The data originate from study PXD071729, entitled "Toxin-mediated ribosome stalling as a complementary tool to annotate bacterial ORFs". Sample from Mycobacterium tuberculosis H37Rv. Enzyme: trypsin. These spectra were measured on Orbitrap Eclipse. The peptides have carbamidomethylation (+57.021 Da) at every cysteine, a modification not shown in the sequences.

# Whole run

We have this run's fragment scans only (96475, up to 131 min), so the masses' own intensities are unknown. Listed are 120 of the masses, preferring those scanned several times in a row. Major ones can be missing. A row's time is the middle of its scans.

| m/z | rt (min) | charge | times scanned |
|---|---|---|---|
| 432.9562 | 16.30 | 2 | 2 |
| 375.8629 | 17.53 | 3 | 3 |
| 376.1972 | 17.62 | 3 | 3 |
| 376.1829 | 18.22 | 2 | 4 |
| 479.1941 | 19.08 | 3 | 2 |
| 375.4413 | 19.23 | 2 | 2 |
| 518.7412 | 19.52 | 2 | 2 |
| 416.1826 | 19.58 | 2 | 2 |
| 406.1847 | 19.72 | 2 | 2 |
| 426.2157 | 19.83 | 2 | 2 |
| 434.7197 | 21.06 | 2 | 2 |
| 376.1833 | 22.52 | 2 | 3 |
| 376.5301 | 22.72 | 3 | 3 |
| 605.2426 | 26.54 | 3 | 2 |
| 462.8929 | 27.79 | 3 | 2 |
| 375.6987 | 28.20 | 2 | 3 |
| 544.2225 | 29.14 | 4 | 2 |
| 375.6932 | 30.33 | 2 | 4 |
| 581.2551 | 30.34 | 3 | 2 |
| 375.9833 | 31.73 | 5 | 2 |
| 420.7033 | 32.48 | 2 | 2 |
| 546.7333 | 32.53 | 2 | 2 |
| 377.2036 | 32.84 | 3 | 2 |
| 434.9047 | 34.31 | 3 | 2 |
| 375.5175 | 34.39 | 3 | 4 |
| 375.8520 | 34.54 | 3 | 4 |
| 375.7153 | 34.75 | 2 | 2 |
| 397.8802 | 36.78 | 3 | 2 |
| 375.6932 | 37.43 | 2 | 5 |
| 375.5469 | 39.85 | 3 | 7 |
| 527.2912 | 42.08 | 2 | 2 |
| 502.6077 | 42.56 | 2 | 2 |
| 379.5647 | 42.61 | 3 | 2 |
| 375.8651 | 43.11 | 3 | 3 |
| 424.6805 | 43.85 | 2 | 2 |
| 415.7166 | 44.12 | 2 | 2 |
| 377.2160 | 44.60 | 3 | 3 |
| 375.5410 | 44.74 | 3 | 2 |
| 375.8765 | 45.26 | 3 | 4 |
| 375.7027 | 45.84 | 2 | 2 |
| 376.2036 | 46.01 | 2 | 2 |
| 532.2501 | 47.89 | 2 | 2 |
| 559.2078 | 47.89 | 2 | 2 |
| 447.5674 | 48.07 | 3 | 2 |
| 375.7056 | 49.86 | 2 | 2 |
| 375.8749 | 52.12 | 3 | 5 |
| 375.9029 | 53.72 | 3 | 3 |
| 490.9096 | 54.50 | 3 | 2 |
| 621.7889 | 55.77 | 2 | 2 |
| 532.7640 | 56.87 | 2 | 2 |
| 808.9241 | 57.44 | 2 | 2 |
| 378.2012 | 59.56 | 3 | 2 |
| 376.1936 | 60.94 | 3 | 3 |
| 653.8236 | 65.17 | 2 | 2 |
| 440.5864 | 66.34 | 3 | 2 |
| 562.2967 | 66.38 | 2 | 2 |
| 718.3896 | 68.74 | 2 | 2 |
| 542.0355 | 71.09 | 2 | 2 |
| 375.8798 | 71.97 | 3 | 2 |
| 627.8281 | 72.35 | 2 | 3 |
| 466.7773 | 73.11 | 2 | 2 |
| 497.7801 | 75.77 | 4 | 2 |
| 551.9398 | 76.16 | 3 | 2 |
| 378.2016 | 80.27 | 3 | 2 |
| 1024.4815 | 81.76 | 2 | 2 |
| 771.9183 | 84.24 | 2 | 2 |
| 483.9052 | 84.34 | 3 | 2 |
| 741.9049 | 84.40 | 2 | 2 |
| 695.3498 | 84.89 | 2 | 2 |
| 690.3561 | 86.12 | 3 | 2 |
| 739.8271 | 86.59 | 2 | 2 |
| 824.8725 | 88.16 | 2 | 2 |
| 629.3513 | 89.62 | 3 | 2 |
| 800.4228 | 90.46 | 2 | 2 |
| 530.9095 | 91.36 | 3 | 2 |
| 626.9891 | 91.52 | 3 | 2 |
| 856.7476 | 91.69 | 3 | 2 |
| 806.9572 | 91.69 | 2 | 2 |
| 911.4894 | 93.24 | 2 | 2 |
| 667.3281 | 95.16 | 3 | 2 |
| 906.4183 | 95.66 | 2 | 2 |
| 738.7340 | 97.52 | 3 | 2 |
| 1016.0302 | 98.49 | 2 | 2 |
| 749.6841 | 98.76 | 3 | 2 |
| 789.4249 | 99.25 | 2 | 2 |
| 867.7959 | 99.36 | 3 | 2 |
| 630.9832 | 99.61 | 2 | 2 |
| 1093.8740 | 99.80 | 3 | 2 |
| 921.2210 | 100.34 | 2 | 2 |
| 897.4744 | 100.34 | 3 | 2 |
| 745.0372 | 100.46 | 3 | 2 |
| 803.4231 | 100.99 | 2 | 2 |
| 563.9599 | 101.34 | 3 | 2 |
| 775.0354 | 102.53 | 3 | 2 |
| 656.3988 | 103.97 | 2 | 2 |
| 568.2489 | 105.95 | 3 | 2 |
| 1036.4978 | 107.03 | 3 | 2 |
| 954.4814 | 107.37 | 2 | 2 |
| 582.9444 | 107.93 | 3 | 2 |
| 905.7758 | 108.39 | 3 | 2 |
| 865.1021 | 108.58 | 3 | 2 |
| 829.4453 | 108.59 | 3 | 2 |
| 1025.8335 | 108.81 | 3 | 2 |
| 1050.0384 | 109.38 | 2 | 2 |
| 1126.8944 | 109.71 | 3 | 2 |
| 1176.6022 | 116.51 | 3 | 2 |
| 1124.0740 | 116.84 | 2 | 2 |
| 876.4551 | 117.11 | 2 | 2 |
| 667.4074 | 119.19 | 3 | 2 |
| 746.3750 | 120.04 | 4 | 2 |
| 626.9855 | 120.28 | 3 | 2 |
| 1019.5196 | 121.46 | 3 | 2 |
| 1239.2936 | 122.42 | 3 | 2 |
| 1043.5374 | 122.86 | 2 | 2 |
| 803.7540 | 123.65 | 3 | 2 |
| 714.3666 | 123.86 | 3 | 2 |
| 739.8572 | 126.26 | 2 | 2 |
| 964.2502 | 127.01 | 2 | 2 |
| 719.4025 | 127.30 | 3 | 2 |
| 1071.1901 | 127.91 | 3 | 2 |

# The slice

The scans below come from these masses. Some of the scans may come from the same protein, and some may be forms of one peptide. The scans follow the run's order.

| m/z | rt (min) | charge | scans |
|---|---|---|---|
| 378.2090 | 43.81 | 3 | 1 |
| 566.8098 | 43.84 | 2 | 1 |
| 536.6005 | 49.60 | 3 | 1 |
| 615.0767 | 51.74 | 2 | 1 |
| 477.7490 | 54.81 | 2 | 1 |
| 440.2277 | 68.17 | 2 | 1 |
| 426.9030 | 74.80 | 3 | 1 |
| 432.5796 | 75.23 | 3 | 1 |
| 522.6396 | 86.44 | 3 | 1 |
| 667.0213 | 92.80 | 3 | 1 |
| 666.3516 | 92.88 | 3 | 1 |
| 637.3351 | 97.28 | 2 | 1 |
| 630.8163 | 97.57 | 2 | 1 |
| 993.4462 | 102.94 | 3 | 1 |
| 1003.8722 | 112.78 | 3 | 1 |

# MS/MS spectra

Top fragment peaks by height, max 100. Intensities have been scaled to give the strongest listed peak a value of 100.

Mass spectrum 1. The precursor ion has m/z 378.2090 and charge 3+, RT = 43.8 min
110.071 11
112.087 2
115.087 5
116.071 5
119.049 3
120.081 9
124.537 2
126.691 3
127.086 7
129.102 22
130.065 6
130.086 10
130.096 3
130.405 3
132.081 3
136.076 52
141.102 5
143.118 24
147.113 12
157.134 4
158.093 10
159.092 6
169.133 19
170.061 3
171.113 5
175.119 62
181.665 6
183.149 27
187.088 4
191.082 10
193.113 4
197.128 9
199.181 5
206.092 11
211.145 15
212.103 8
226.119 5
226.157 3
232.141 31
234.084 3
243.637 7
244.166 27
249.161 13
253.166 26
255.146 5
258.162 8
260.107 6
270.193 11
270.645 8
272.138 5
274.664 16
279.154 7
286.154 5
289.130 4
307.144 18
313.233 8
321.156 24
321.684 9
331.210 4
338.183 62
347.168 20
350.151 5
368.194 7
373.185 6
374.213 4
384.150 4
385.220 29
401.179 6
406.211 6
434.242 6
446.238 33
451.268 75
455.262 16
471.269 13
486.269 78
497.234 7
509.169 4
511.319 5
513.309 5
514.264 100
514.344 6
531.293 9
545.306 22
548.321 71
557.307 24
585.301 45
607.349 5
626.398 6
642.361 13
Best match: LRDEAPLYR
Conf.: 0.99
From: Putative cytochrome P450 123 (cyp123, P9WPP5)
Fragment ions: b(4) 514.264; a(4) 486.269; y(3) 451.268; y(4) 548.321; y(1) 175.119; y(2) 338.183; immonium Y 136.076; b(5) 585.301; b(3) 385.220; internal-PL-28 183.149; b(2)-17 253.166; y(2)-17 321.156; a(5) 557.307; y(4)^2+ 274.664; internal-PL 211.145; b(2) 270.193; y(1)-17 158.093; y(4)-17 531.293; b(3)-17 368.194; b(2)-17^2+ 127.086; b(4)-17 497.234; internal-RDE 401.179; y(3)-17 434.242; internal-RD 272.138; b(3)^2+ 193.113; immonium R-17 112.087

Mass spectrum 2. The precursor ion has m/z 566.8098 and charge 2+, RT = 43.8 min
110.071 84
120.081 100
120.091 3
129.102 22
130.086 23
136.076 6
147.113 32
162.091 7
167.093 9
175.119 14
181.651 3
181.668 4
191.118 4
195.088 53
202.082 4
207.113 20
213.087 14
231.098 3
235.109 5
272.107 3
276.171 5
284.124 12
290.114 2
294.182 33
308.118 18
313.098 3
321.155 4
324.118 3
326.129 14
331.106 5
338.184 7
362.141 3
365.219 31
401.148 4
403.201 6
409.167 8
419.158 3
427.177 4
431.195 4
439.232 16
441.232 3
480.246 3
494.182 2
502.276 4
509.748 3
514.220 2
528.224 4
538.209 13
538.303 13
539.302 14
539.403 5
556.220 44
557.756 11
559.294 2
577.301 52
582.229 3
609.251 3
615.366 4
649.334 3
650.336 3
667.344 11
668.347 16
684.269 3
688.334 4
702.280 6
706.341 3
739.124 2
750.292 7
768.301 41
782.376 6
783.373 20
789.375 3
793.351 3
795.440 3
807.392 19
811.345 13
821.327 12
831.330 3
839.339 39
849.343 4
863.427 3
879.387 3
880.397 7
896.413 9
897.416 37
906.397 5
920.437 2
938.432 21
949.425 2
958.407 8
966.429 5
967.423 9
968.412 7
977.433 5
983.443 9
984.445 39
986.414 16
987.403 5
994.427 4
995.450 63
Best match: LRDEAPLYR
Conf.: 0.80
From: Putative cytochrome P450 123 (cyp123, P9WPP5), if the peptide is right
Fragment ions: y(1) 175.119; y(2) 338.184; immonium Y 136.076; y(2)-17 321.155; b(7) 795.440; y(7) 863.427
Probably co-isolated: HGMTEPDAFK (2+), giving y(1) 147.113; b(2) 195.088; y(2) 294.182; b(3) 326.129; y(3) 365.219; b(4) 427.177; y(4) 480.246; b(5) 556.220; y(5) 577.301; y(6) 706.341; b(7) 768.301; y(7) 807.392; b(8) 839.339; y(8) 938.432; y(9) 995.450

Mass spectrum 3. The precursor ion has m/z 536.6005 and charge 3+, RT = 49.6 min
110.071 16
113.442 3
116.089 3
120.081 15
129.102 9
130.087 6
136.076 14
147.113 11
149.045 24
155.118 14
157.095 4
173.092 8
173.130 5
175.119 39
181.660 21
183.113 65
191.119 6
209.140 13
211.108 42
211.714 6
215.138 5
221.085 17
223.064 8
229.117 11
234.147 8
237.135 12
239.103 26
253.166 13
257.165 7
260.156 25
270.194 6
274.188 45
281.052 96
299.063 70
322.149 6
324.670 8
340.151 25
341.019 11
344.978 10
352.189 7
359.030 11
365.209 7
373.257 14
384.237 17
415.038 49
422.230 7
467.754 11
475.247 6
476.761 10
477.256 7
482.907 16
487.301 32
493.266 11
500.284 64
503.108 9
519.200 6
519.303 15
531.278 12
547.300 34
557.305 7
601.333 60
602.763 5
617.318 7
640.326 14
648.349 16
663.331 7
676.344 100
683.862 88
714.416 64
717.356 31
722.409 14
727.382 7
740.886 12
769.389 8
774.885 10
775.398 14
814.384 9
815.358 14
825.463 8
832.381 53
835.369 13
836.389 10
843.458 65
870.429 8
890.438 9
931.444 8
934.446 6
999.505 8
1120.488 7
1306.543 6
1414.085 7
Best match: IRNYEVDDDNVVR at M+1
Conf.: 0.99
From: Putative cytochrome P450 123 (cyp123, P9WPP5)
Fragment ions: b(5) 676.344; y(7) 832.381; y(2) 274.188; y(1) 175.119; b(4) 547.300; y(4) 487.301; y(6) 717.356; b(3) 384.237; a(5) 648.349; a(4) 519.303; immonium Y 136.076; y(3) 373.257; y(7)-17 815.358; b(2)-17 253.166; b(7) 890.438; y(8) 931.444; b(9) 1120.488; y(2)-17 257.165; b(2) 270.194

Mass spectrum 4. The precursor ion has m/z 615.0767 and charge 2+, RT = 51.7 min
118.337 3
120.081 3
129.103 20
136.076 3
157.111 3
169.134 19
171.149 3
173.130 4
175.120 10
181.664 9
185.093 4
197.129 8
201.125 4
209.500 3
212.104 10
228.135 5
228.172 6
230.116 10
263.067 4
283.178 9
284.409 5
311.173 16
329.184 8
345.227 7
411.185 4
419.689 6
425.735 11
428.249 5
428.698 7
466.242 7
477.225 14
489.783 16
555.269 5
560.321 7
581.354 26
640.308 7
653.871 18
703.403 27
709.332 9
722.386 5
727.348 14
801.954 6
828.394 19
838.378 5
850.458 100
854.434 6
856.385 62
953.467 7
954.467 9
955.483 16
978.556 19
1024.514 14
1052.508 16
Best match: unidentified

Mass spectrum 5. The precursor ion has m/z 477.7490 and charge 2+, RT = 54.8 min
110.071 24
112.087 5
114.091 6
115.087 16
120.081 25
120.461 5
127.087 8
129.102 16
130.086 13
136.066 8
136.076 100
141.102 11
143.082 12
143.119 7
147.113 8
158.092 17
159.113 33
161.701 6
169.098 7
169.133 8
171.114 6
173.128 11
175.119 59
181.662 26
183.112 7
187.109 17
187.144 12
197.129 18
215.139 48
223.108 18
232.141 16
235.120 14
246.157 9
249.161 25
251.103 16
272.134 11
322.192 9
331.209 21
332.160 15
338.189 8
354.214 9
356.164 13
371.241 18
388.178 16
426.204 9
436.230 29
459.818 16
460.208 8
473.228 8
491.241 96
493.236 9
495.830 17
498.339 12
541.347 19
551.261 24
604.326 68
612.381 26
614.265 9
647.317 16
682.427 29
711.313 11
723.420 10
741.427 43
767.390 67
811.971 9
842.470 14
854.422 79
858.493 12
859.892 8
Best match: VSYICVGR at M+1
Conf.: 0.99
From: Glycolipid sulfotransferase Rv1373 (Rv1373, P9WGB9) (or a close relative)
Fragment ions: immonium Y 136.076; y(4) 491.241; y(7) 854.422; y(5) 604.326; y(6) 767.390; y(1) 175.119; a(2) 159.113; y(3) 331.209; internal-SY-28 223.108; y(1)-17 158.092; b(2) 187.109; internal-SY 251.103; y(2) 232.141; b(3)-18 332.160; y(4)-18 473.228; b(2)-18 169.098; immonium R-17 112.087

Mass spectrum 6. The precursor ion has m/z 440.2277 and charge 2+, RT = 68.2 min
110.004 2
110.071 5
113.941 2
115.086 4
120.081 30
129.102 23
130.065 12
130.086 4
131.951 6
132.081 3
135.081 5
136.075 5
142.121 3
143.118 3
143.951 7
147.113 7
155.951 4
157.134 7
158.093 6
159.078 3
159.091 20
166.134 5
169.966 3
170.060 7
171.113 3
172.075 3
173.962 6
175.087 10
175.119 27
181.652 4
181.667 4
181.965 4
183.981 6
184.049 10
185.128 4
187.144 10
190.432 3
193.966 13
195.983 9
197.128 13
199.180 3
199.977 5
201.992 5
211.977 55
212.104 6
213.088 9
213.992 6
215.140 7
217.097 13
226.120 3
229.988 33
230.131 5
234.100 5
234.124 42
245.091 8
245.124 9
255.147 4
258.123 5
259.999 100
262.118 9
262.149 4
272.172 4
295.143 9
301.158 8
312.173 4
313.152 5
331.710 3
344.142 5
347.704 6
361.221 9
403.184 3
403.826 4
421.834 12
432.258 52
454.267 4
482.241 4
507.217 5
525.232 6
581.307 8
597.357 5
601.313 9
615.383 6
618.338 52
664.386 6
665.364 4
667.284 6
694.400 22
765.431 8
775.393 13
Best match: NFWAVSR
Conf.: 0.99
From: Putative cytochrome P450 123 (cyp123, P9WPP5)
Fragment ions: y(5) 618.338; y(4) 432.258; a(2) 234.124; immonium F 120.081; y(1) 175.119; immonium W 159.091; y(2)-17 245.124; y(5)-17 601.313; y(3) 361.221; b(2) 262.118; y(5)-17^2+ 301.158; b(2)-17 245.091; y(1)-17 158.093; y(2) 262.149

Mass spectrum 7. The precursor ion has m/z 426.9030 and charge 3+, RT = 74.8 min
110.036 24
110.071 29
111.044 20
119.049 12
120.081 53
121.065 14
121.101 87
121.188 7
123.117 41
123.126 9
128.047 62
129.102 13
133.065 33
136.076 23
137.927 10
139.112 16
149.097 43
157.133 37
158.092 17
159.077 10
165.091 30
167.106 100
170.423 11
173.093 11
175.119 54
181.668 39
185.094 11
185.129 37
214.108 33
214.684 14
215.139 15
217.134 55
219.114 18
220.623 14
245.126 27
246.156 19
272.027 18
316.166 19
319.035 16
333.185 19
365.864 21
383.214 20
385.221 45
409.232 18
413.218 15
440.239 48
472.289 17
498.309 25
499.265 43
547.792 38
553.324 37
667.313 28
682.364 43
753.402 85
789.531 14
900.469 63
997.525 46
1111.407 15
Best match: IAPPFAELGHAR
Conf.: 0.99
From: Glycolipid sulfotransferase Rv1373 (Rv1373, P9WGB9) (or a close relative)
Fragment ions: y(7) 753.402; y(8) 900.469; y(1) 175.119; immonium F 120.081; y(4) 440.239; y(9) 997.525; y(6) 682.364; y(9)^2+ 499.265; y(10)^2+ 547.792; b(2) 185.129; y(5) 553.324; a(2) 157.133; immonium H 110.071; y(3) 383.214; internal-PFA 316.166; y(2) 246.156; y(1)-17 158.092; internal-APPF 413.218; y(4)^2+ 220.623

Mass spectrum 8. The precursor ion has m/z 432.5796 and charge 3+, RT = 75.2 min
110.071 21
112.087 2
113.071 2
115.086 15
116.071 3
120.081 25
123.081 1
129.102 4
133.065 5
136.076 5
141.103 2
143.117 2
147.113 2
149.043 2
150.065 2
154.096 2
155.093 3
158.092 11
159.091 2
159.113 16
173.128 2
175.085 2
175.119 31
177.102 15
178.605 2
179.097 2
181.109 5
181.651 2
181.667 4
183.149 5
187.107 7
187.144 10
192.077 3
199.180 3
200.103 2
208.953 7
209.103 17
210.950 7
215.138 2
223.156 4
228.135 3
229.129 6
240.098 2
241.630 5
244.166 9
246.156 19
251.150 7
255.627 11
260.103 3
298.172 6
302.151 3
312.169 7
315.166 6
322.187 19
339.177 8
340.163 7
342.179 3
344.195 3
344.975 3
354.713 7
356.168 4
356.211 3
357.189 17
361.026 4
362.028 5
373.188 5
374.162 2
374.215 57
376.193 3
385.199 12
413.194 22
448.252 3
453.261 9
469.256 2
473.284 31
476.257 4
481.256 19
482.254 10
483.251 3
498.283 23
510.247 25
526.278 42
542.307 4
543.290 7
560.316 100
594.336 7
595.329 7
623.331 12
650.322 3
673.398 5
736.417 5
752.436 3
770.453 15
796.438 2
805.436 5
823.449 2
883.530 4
Best match: GFAHLPISVQAR
Conf.: 0.99
From: Putative cytochrome P450 123 (cyp123, P9WPP5)
Fragment ions: y(5) 560.316; y(3) 374.215; b(5) 526.278; y(1) 175.119; y(4) 473.284; immonium F 120.081; a(5) 498.283; b(4) 413.194; immonium H 110.071; internal-AHL 322.187; y(2) 246.156; internal-AH 209.103; y(3)-17 357.189; internal-SV-28 159.113; a(2) 177.102; y(7) 770.453; b(6) 623.331; a(4) 385.199; y(1)-17 158.092; y(5)-17 543.290; b(6)^2+ 312.169; internal-SV 187.107; internal-HL 251.150; y(2)-17 229.129; internal-SVQ 315.166; b(7) 736.417; b(8)-18 805.436; internal-AH-28 181.109; y(6) 673.398; y(5)-18 542.307; internal-HL-28 223.156; y(8) 883.530; internal-VQ 228.135; y(7)-18 752.436; b(8) 823.449; internal-FAHL 469.256; immonium R-17 112.087; internal-QA 200.103; y(3)-17^2+ 179.097

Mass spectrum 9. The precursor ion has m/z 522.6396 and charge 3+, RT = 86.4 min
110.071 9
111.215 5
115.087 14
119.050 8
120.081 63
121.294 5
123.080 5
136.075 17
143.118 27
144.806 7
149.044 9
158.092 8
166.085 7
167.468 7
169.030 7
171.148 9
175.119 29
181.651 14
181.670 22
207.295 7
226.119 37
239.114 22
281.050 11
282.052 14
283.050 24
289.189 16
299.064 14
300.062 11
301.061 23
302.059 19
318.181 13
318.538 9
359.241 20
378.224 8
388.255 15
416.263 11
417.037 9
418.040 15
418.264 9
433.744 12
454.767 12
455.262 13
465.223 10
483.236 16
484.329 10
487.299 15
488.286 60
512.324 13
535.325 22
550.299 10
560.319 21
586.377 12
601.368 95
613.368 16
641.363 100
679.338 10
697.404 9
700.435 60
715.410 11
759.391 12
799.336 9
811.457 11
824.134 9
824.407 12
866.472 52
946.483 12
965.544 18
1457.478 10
Best match: IRELEPQVLELAR
Conf.: 0.99
From: Putative cytochrome P450 123 (cyp123, P9WPP5)
Fragment ions: b(5) 641.363; y(5) 601.368; y(6) 700.435; y(4) 488.286; b(7) 866.472; y(1) 175.119; y(3) 359.241; b(8) 965.544; a(5) 613.368; b(4) 512.324; b(7)^2+ 433.744; y(8)-17^2+ 454.767; a(4) 484.329; y(1)-17 158.092

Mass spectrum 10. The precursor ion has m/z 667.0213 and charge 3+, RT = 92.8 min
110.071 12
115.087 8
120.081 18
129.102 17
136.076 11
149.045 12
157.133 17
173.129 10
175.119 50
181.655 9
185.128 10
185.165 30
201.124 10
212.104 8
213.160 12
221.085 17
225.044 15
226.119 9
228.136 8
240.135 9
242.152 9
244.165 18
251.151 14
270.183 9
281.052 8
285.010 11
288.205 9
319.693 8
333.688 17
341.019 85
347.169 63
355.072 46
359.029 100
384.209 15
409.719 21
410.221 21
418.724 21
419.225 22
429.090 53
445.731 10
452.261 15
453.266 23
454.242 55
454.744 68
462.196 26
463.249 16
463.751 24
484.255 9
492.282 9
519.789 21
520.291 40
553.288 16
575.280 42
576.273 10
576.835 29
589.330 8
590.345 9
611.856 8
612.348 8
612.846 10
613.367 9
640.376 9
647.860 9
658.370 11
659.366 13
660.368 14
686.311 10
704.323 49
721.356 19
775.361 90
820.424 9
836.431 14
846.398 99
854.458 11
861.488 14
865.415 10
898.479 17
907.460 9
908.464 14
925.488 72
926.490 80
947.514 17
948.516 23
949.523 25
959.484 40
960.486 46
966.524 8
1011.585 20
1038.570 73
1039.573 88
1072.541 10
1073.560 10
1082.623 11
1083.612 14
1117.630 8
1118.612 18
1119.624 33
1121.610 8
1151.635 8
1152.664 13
Best match: RPANNLTSALLAAELDGDR at M+2
Conf.: 0.99
From: Putative cytochrome P450 123 (cyp123, P9WPP5)
Fragment ions: y(8) 846.398; y(7) 775.361; b(10) isotope 1039.573; b(9) isotope 926.490; b(10) 1038.570; b(9) 925.488; b(9)-18^2+ isotope 454.744; y(3) 347.169; b(9)-18^2+ 454.242; y(1) 175.119; y(6) 704.323; y(9) isotope 960.486; y(5) 575.280; b(10)^2+ isotope 520.291; y(9) 959.484; y(4) 462.196; b(9)^2+ isotope 463.751; b(8)-18^2+ isotope 419.225; b(8)-18^2+ 418.724; b(10)^2+ 519.789; b(6)^2+ 333.688; b(5) 553.288; b(9)^2+ 463.249; b(7)^2+ 384.209; b(9)-17 908.464; b(8)-18 836.431; b(8) 854.458; y(6)-18 686.311; b(12)^2+ 611.856

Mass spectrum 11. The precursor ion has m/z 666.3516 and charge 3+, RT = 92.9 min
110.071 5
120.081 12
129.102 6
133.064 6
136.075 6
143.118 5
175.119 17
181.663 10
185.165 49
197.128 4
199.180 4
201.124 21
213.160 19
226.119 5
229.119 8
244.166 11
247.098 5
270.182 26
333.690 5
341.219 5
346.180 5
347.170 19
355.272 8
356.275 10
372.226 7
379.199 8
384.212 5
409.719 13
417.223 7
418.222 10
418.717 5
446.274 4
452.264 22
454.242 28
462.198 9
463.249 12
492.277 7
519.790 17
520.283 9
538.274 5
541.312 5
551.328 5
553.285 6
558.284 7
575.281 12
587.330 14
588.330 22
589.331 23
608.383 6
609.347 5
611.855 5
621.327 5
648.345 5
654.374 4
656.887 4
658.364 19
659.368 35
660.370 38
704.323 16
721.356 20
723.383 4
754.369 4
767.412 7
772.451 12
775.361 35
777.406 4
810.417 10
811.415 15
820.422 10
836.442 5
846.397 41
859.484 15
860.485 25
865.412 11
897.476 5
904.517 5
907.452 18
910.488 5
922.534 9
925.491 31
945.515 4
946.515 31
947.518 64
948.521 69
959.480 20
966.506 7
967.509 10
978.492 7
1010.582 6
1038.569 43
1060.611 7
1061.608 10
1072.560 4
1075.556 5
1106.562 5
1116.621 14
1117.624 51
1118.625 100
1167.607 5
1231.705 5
Best match: RPANNLTSALLAAELDGDR
Conf.: 0.99
From: Putative cytochrome P450 123 (cyp123, P9WPP5)
Fragment ions: b(10) 1038.569; y(8) 846.397; y(7) 775.361; b(9) 925.491; b(9)-18^2+ 454.242; y(9) 959.480; y(3) 347.170; b(10)^2+ 519.790; y(1) 175.119; y(6) 704.323; y(5) 575.281; b(9)^2+ 463.249; y(4) 462.198; b(7) 767.412; b(5) 553.285; a(10) 1010.582; b(6)^2+ 333.690; b(8)-18 836.442; b(12)^2+ 611.855; b(8)-18^2+ 418.717; b(7)^2+ 384.212; y(10) 1072.560
Probably co-isolated: DLLDSGDIGAAGVSNYSLAR (3+), giving b(2) 229.119; y(4) 446.274; y(6) 723.383; y(7) 810.417; y(9) 966.506

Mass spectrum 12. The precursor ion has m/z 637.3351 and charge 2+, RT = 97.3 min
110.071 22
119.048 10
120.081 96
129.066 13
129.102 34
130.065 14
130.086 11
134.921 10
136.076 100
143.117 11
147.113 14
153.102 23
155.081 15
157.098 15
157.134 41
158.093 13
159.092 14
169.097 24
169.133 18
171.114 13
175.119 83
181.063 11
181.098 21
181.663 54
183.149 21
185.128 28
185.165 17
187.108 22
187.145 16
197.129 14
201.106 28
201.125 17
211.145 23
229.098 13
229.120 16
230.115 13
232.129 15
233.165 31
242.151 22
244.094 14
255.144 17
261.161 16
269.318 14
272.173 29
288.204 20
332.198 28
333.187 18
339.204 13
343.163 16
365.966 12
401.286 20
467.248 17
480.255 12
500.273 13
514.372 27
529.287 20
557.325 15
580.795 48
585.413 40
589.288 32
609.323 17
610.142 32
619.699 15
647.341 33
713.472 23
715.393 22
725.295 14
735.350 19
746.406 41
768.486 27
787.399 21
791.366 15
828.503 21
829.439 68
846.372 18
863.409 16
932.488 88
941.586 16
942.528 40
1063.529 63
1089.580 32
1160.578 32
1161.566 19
Best match: IPMWVEETLR
Conf.: 0.99
From: Putative cytochrome P450 123 (cyp123, P9WPP5)
Fragment ions: y(7) 932.488; y(1) 175.119; y(8) 1063.529; y(9)^2+ 580.795; y(6) 746.406; y(5) 647.341; y(9) 1160.578; b(2) 211.145; a(2) 183.149; y(2) 288.204; b(5)-18 609.323; immonium W 159.092; y(1)-17 158.093
Probably co-isolated: AIFINSVWAPR (2+), giving b(2) 185.128; y(2) 272.173; b(3) 332.198; y(4) 529.287; y(6) 715.393; y(7) 829.439

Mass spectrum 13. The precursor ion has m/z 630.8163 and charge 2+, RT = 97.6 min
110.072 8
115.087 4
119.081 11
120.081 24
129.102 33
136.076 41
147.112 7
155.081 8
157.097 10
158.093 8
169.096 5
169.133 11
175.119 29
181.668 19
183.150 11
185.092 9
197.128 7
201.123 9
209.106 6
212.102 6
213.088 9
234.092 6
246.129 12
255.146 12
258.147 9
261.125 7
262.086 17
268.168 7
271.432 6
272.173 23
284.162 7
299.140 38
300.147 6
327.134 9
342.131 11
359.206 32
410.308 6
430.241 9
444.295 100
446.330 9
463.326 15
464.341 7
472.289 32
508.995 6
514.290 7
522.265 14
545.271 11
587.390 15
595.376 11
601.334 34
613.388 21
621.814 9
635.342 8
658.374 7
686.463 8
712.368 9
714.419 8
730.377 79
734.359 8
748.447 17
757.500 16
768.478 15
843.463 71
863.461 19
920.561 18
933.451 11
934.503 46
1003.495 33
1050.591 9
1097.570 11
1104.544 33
Best match: YYADLIAEFR
Conf.: 0.99
From: Putative cytochrome P450 123 (cyp123, P9WPP5)
Fragment ions: y(8) 934.503; immonium Y 136.076; a(2) 299.140; y(1) 175.119; immonium F 120.081; y(7) 863.461; y(6) 748.447; y(4) 522.265; y(9) 1097.570; precursor-18^2+ 621.814; b(2) 327.134; y(1)-17 158.093; y(5) 635.342

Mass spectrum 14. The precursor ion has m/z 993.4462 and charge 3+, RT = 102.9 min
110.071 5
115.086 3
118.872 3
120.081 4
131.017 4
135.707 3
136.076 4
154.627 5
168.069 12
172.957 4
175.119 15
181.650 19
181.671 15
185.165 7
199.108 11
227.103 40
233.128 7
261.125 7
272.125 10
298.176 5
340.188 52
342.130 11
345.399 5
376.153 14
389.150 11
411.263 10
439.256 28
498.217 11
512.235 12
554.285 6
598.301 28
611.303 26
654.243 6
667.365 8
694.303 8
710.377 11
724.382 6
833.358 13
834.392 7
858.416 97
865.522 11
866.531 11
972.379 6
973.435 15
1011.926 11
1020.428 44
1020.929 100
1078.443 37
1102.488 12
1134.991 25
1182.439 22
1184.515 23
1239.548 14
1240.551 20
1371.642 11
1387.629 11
Best match: VGDPELVLDPYDYDFHEDPYPYYR at M+1
Conf.: 0.90
From: Putative cytochrome P450 123 (cyp123, P9WPP5)
Fragment ions: y(15)^2+ isotope 1020.929; y(6) 858.416; internal-PEL 340.188; y(15)^2+ 1020.428; internal-PELV 439.256; y(4) 598.301; b(6) 611.303; y(19)^2+ 1240.551; y(7) 973.435; y(1) 175.119; internal-DPY 376.153; y(9) 1239.548; y(8) 1102.488; internal-DPE 342.130; b(7) 710.377; b(5) 498.217; y(15)-17^2+ 1011.926; b(3) 272.125; internal-PELVLD 667.365; internal-PYDYD 654.243; immonium H 110.071; immonium Y 136.076; immonium F 120.081

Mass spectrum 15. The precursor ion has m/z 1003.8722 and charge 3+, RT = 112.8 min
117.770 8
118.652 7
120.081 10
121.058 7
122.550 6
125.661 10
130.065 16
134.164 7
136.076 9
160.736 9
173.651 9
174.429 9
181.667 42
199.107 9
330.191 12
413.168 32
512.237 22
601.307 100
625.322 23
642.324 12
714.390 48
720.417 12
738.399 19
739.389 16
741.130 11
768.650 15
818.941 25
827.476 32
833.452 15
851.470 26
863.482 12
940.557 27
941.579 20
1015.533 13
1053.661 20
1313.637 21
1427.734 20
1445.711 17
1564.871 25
Best match: TVAHDLTLYDTTIPEGEVLLLLPGSANR at M+1
Conf.: 0.90
From: Putative cytochrome P450 123 (cyp123, P9WPP5)
Fragment ions: y(6) 601.307; y(7) 714.390; internal-PEGE 413.168; y(8) 827.476; y(9) 940.557; b(8) 851.470; y(15) 1564.871; internal-PEGEVL 625.322; internal-PEGEV 512.237; b(12)-18 1313.637; y(10) 1053.661; b(8)-18 833.452; immonium Y 136.076

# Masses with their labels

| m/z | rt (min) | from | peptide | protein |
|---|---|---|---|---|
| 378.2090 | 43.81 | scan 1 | LRDEAPLYR | cyp123 |
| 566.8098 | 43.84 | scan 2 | LRDEAPLYR (uncertain) | cyp123, if the peptide is right |
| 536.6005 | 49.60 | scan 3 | IRNYEVDDDNVVR at M+1 | cyp123 |
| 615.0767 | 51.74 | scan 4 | no label | - |
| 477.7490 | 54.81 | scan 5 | VSYICVGR at M+1 | Rv1373 (or a close relative) |
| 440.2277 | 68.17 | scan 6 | NFWAVSR | cyp123 |
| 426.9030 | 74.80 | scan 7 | IAPPFAELGHAR | Rv1373 (or a close relative) |
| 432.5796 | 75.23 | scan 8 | GFAHLPISVQAR | cyp123 |
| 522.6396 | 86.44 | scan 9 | IRELEPQVLELAR | cyp123 |
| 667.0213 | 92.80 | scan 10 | RPANNLTSALLAAELDGDR at M+2 | cyp123 |
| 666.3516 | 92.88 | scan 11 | RPANNLTSALLAAELDGDR | cyp123 |
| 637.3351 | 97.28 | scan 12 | IPMWVEETLR | cyp123 |
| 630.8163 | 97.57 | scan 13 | YYADLIAEFR | cyp123 |
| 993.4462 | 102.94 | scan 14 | VGDPELVLDPYDYDFHEDPYPYYR at M+1 | cyp123 |
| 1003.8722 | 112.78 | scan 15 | TVAHDLTLYDTTIPEGEVLLLLPGSANR at M+1 | cyp123 |

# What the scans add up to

- Scans 1, 3, 6, 8, 9, 10, 11, 12, 13, 14 and 15: 10 peptides of Putative cytochrome P450 123 (cyp123, P9WPP5). These scans cover residues 5-28, 30-38, 43-49, 110-122, 194-203, 205-223, 272-281, 292-319, 371-383 and 391-402 of its 402 residues. Scan 2 may belong here too.
- Scans 5 and 7: 2 peptides of Glycolipid sulfotransferase Rv1373 (Rv1373, P9WGB9). These scans cover residues 109-116 and 151-162 of its 326 residues. Each could also come from a close relative.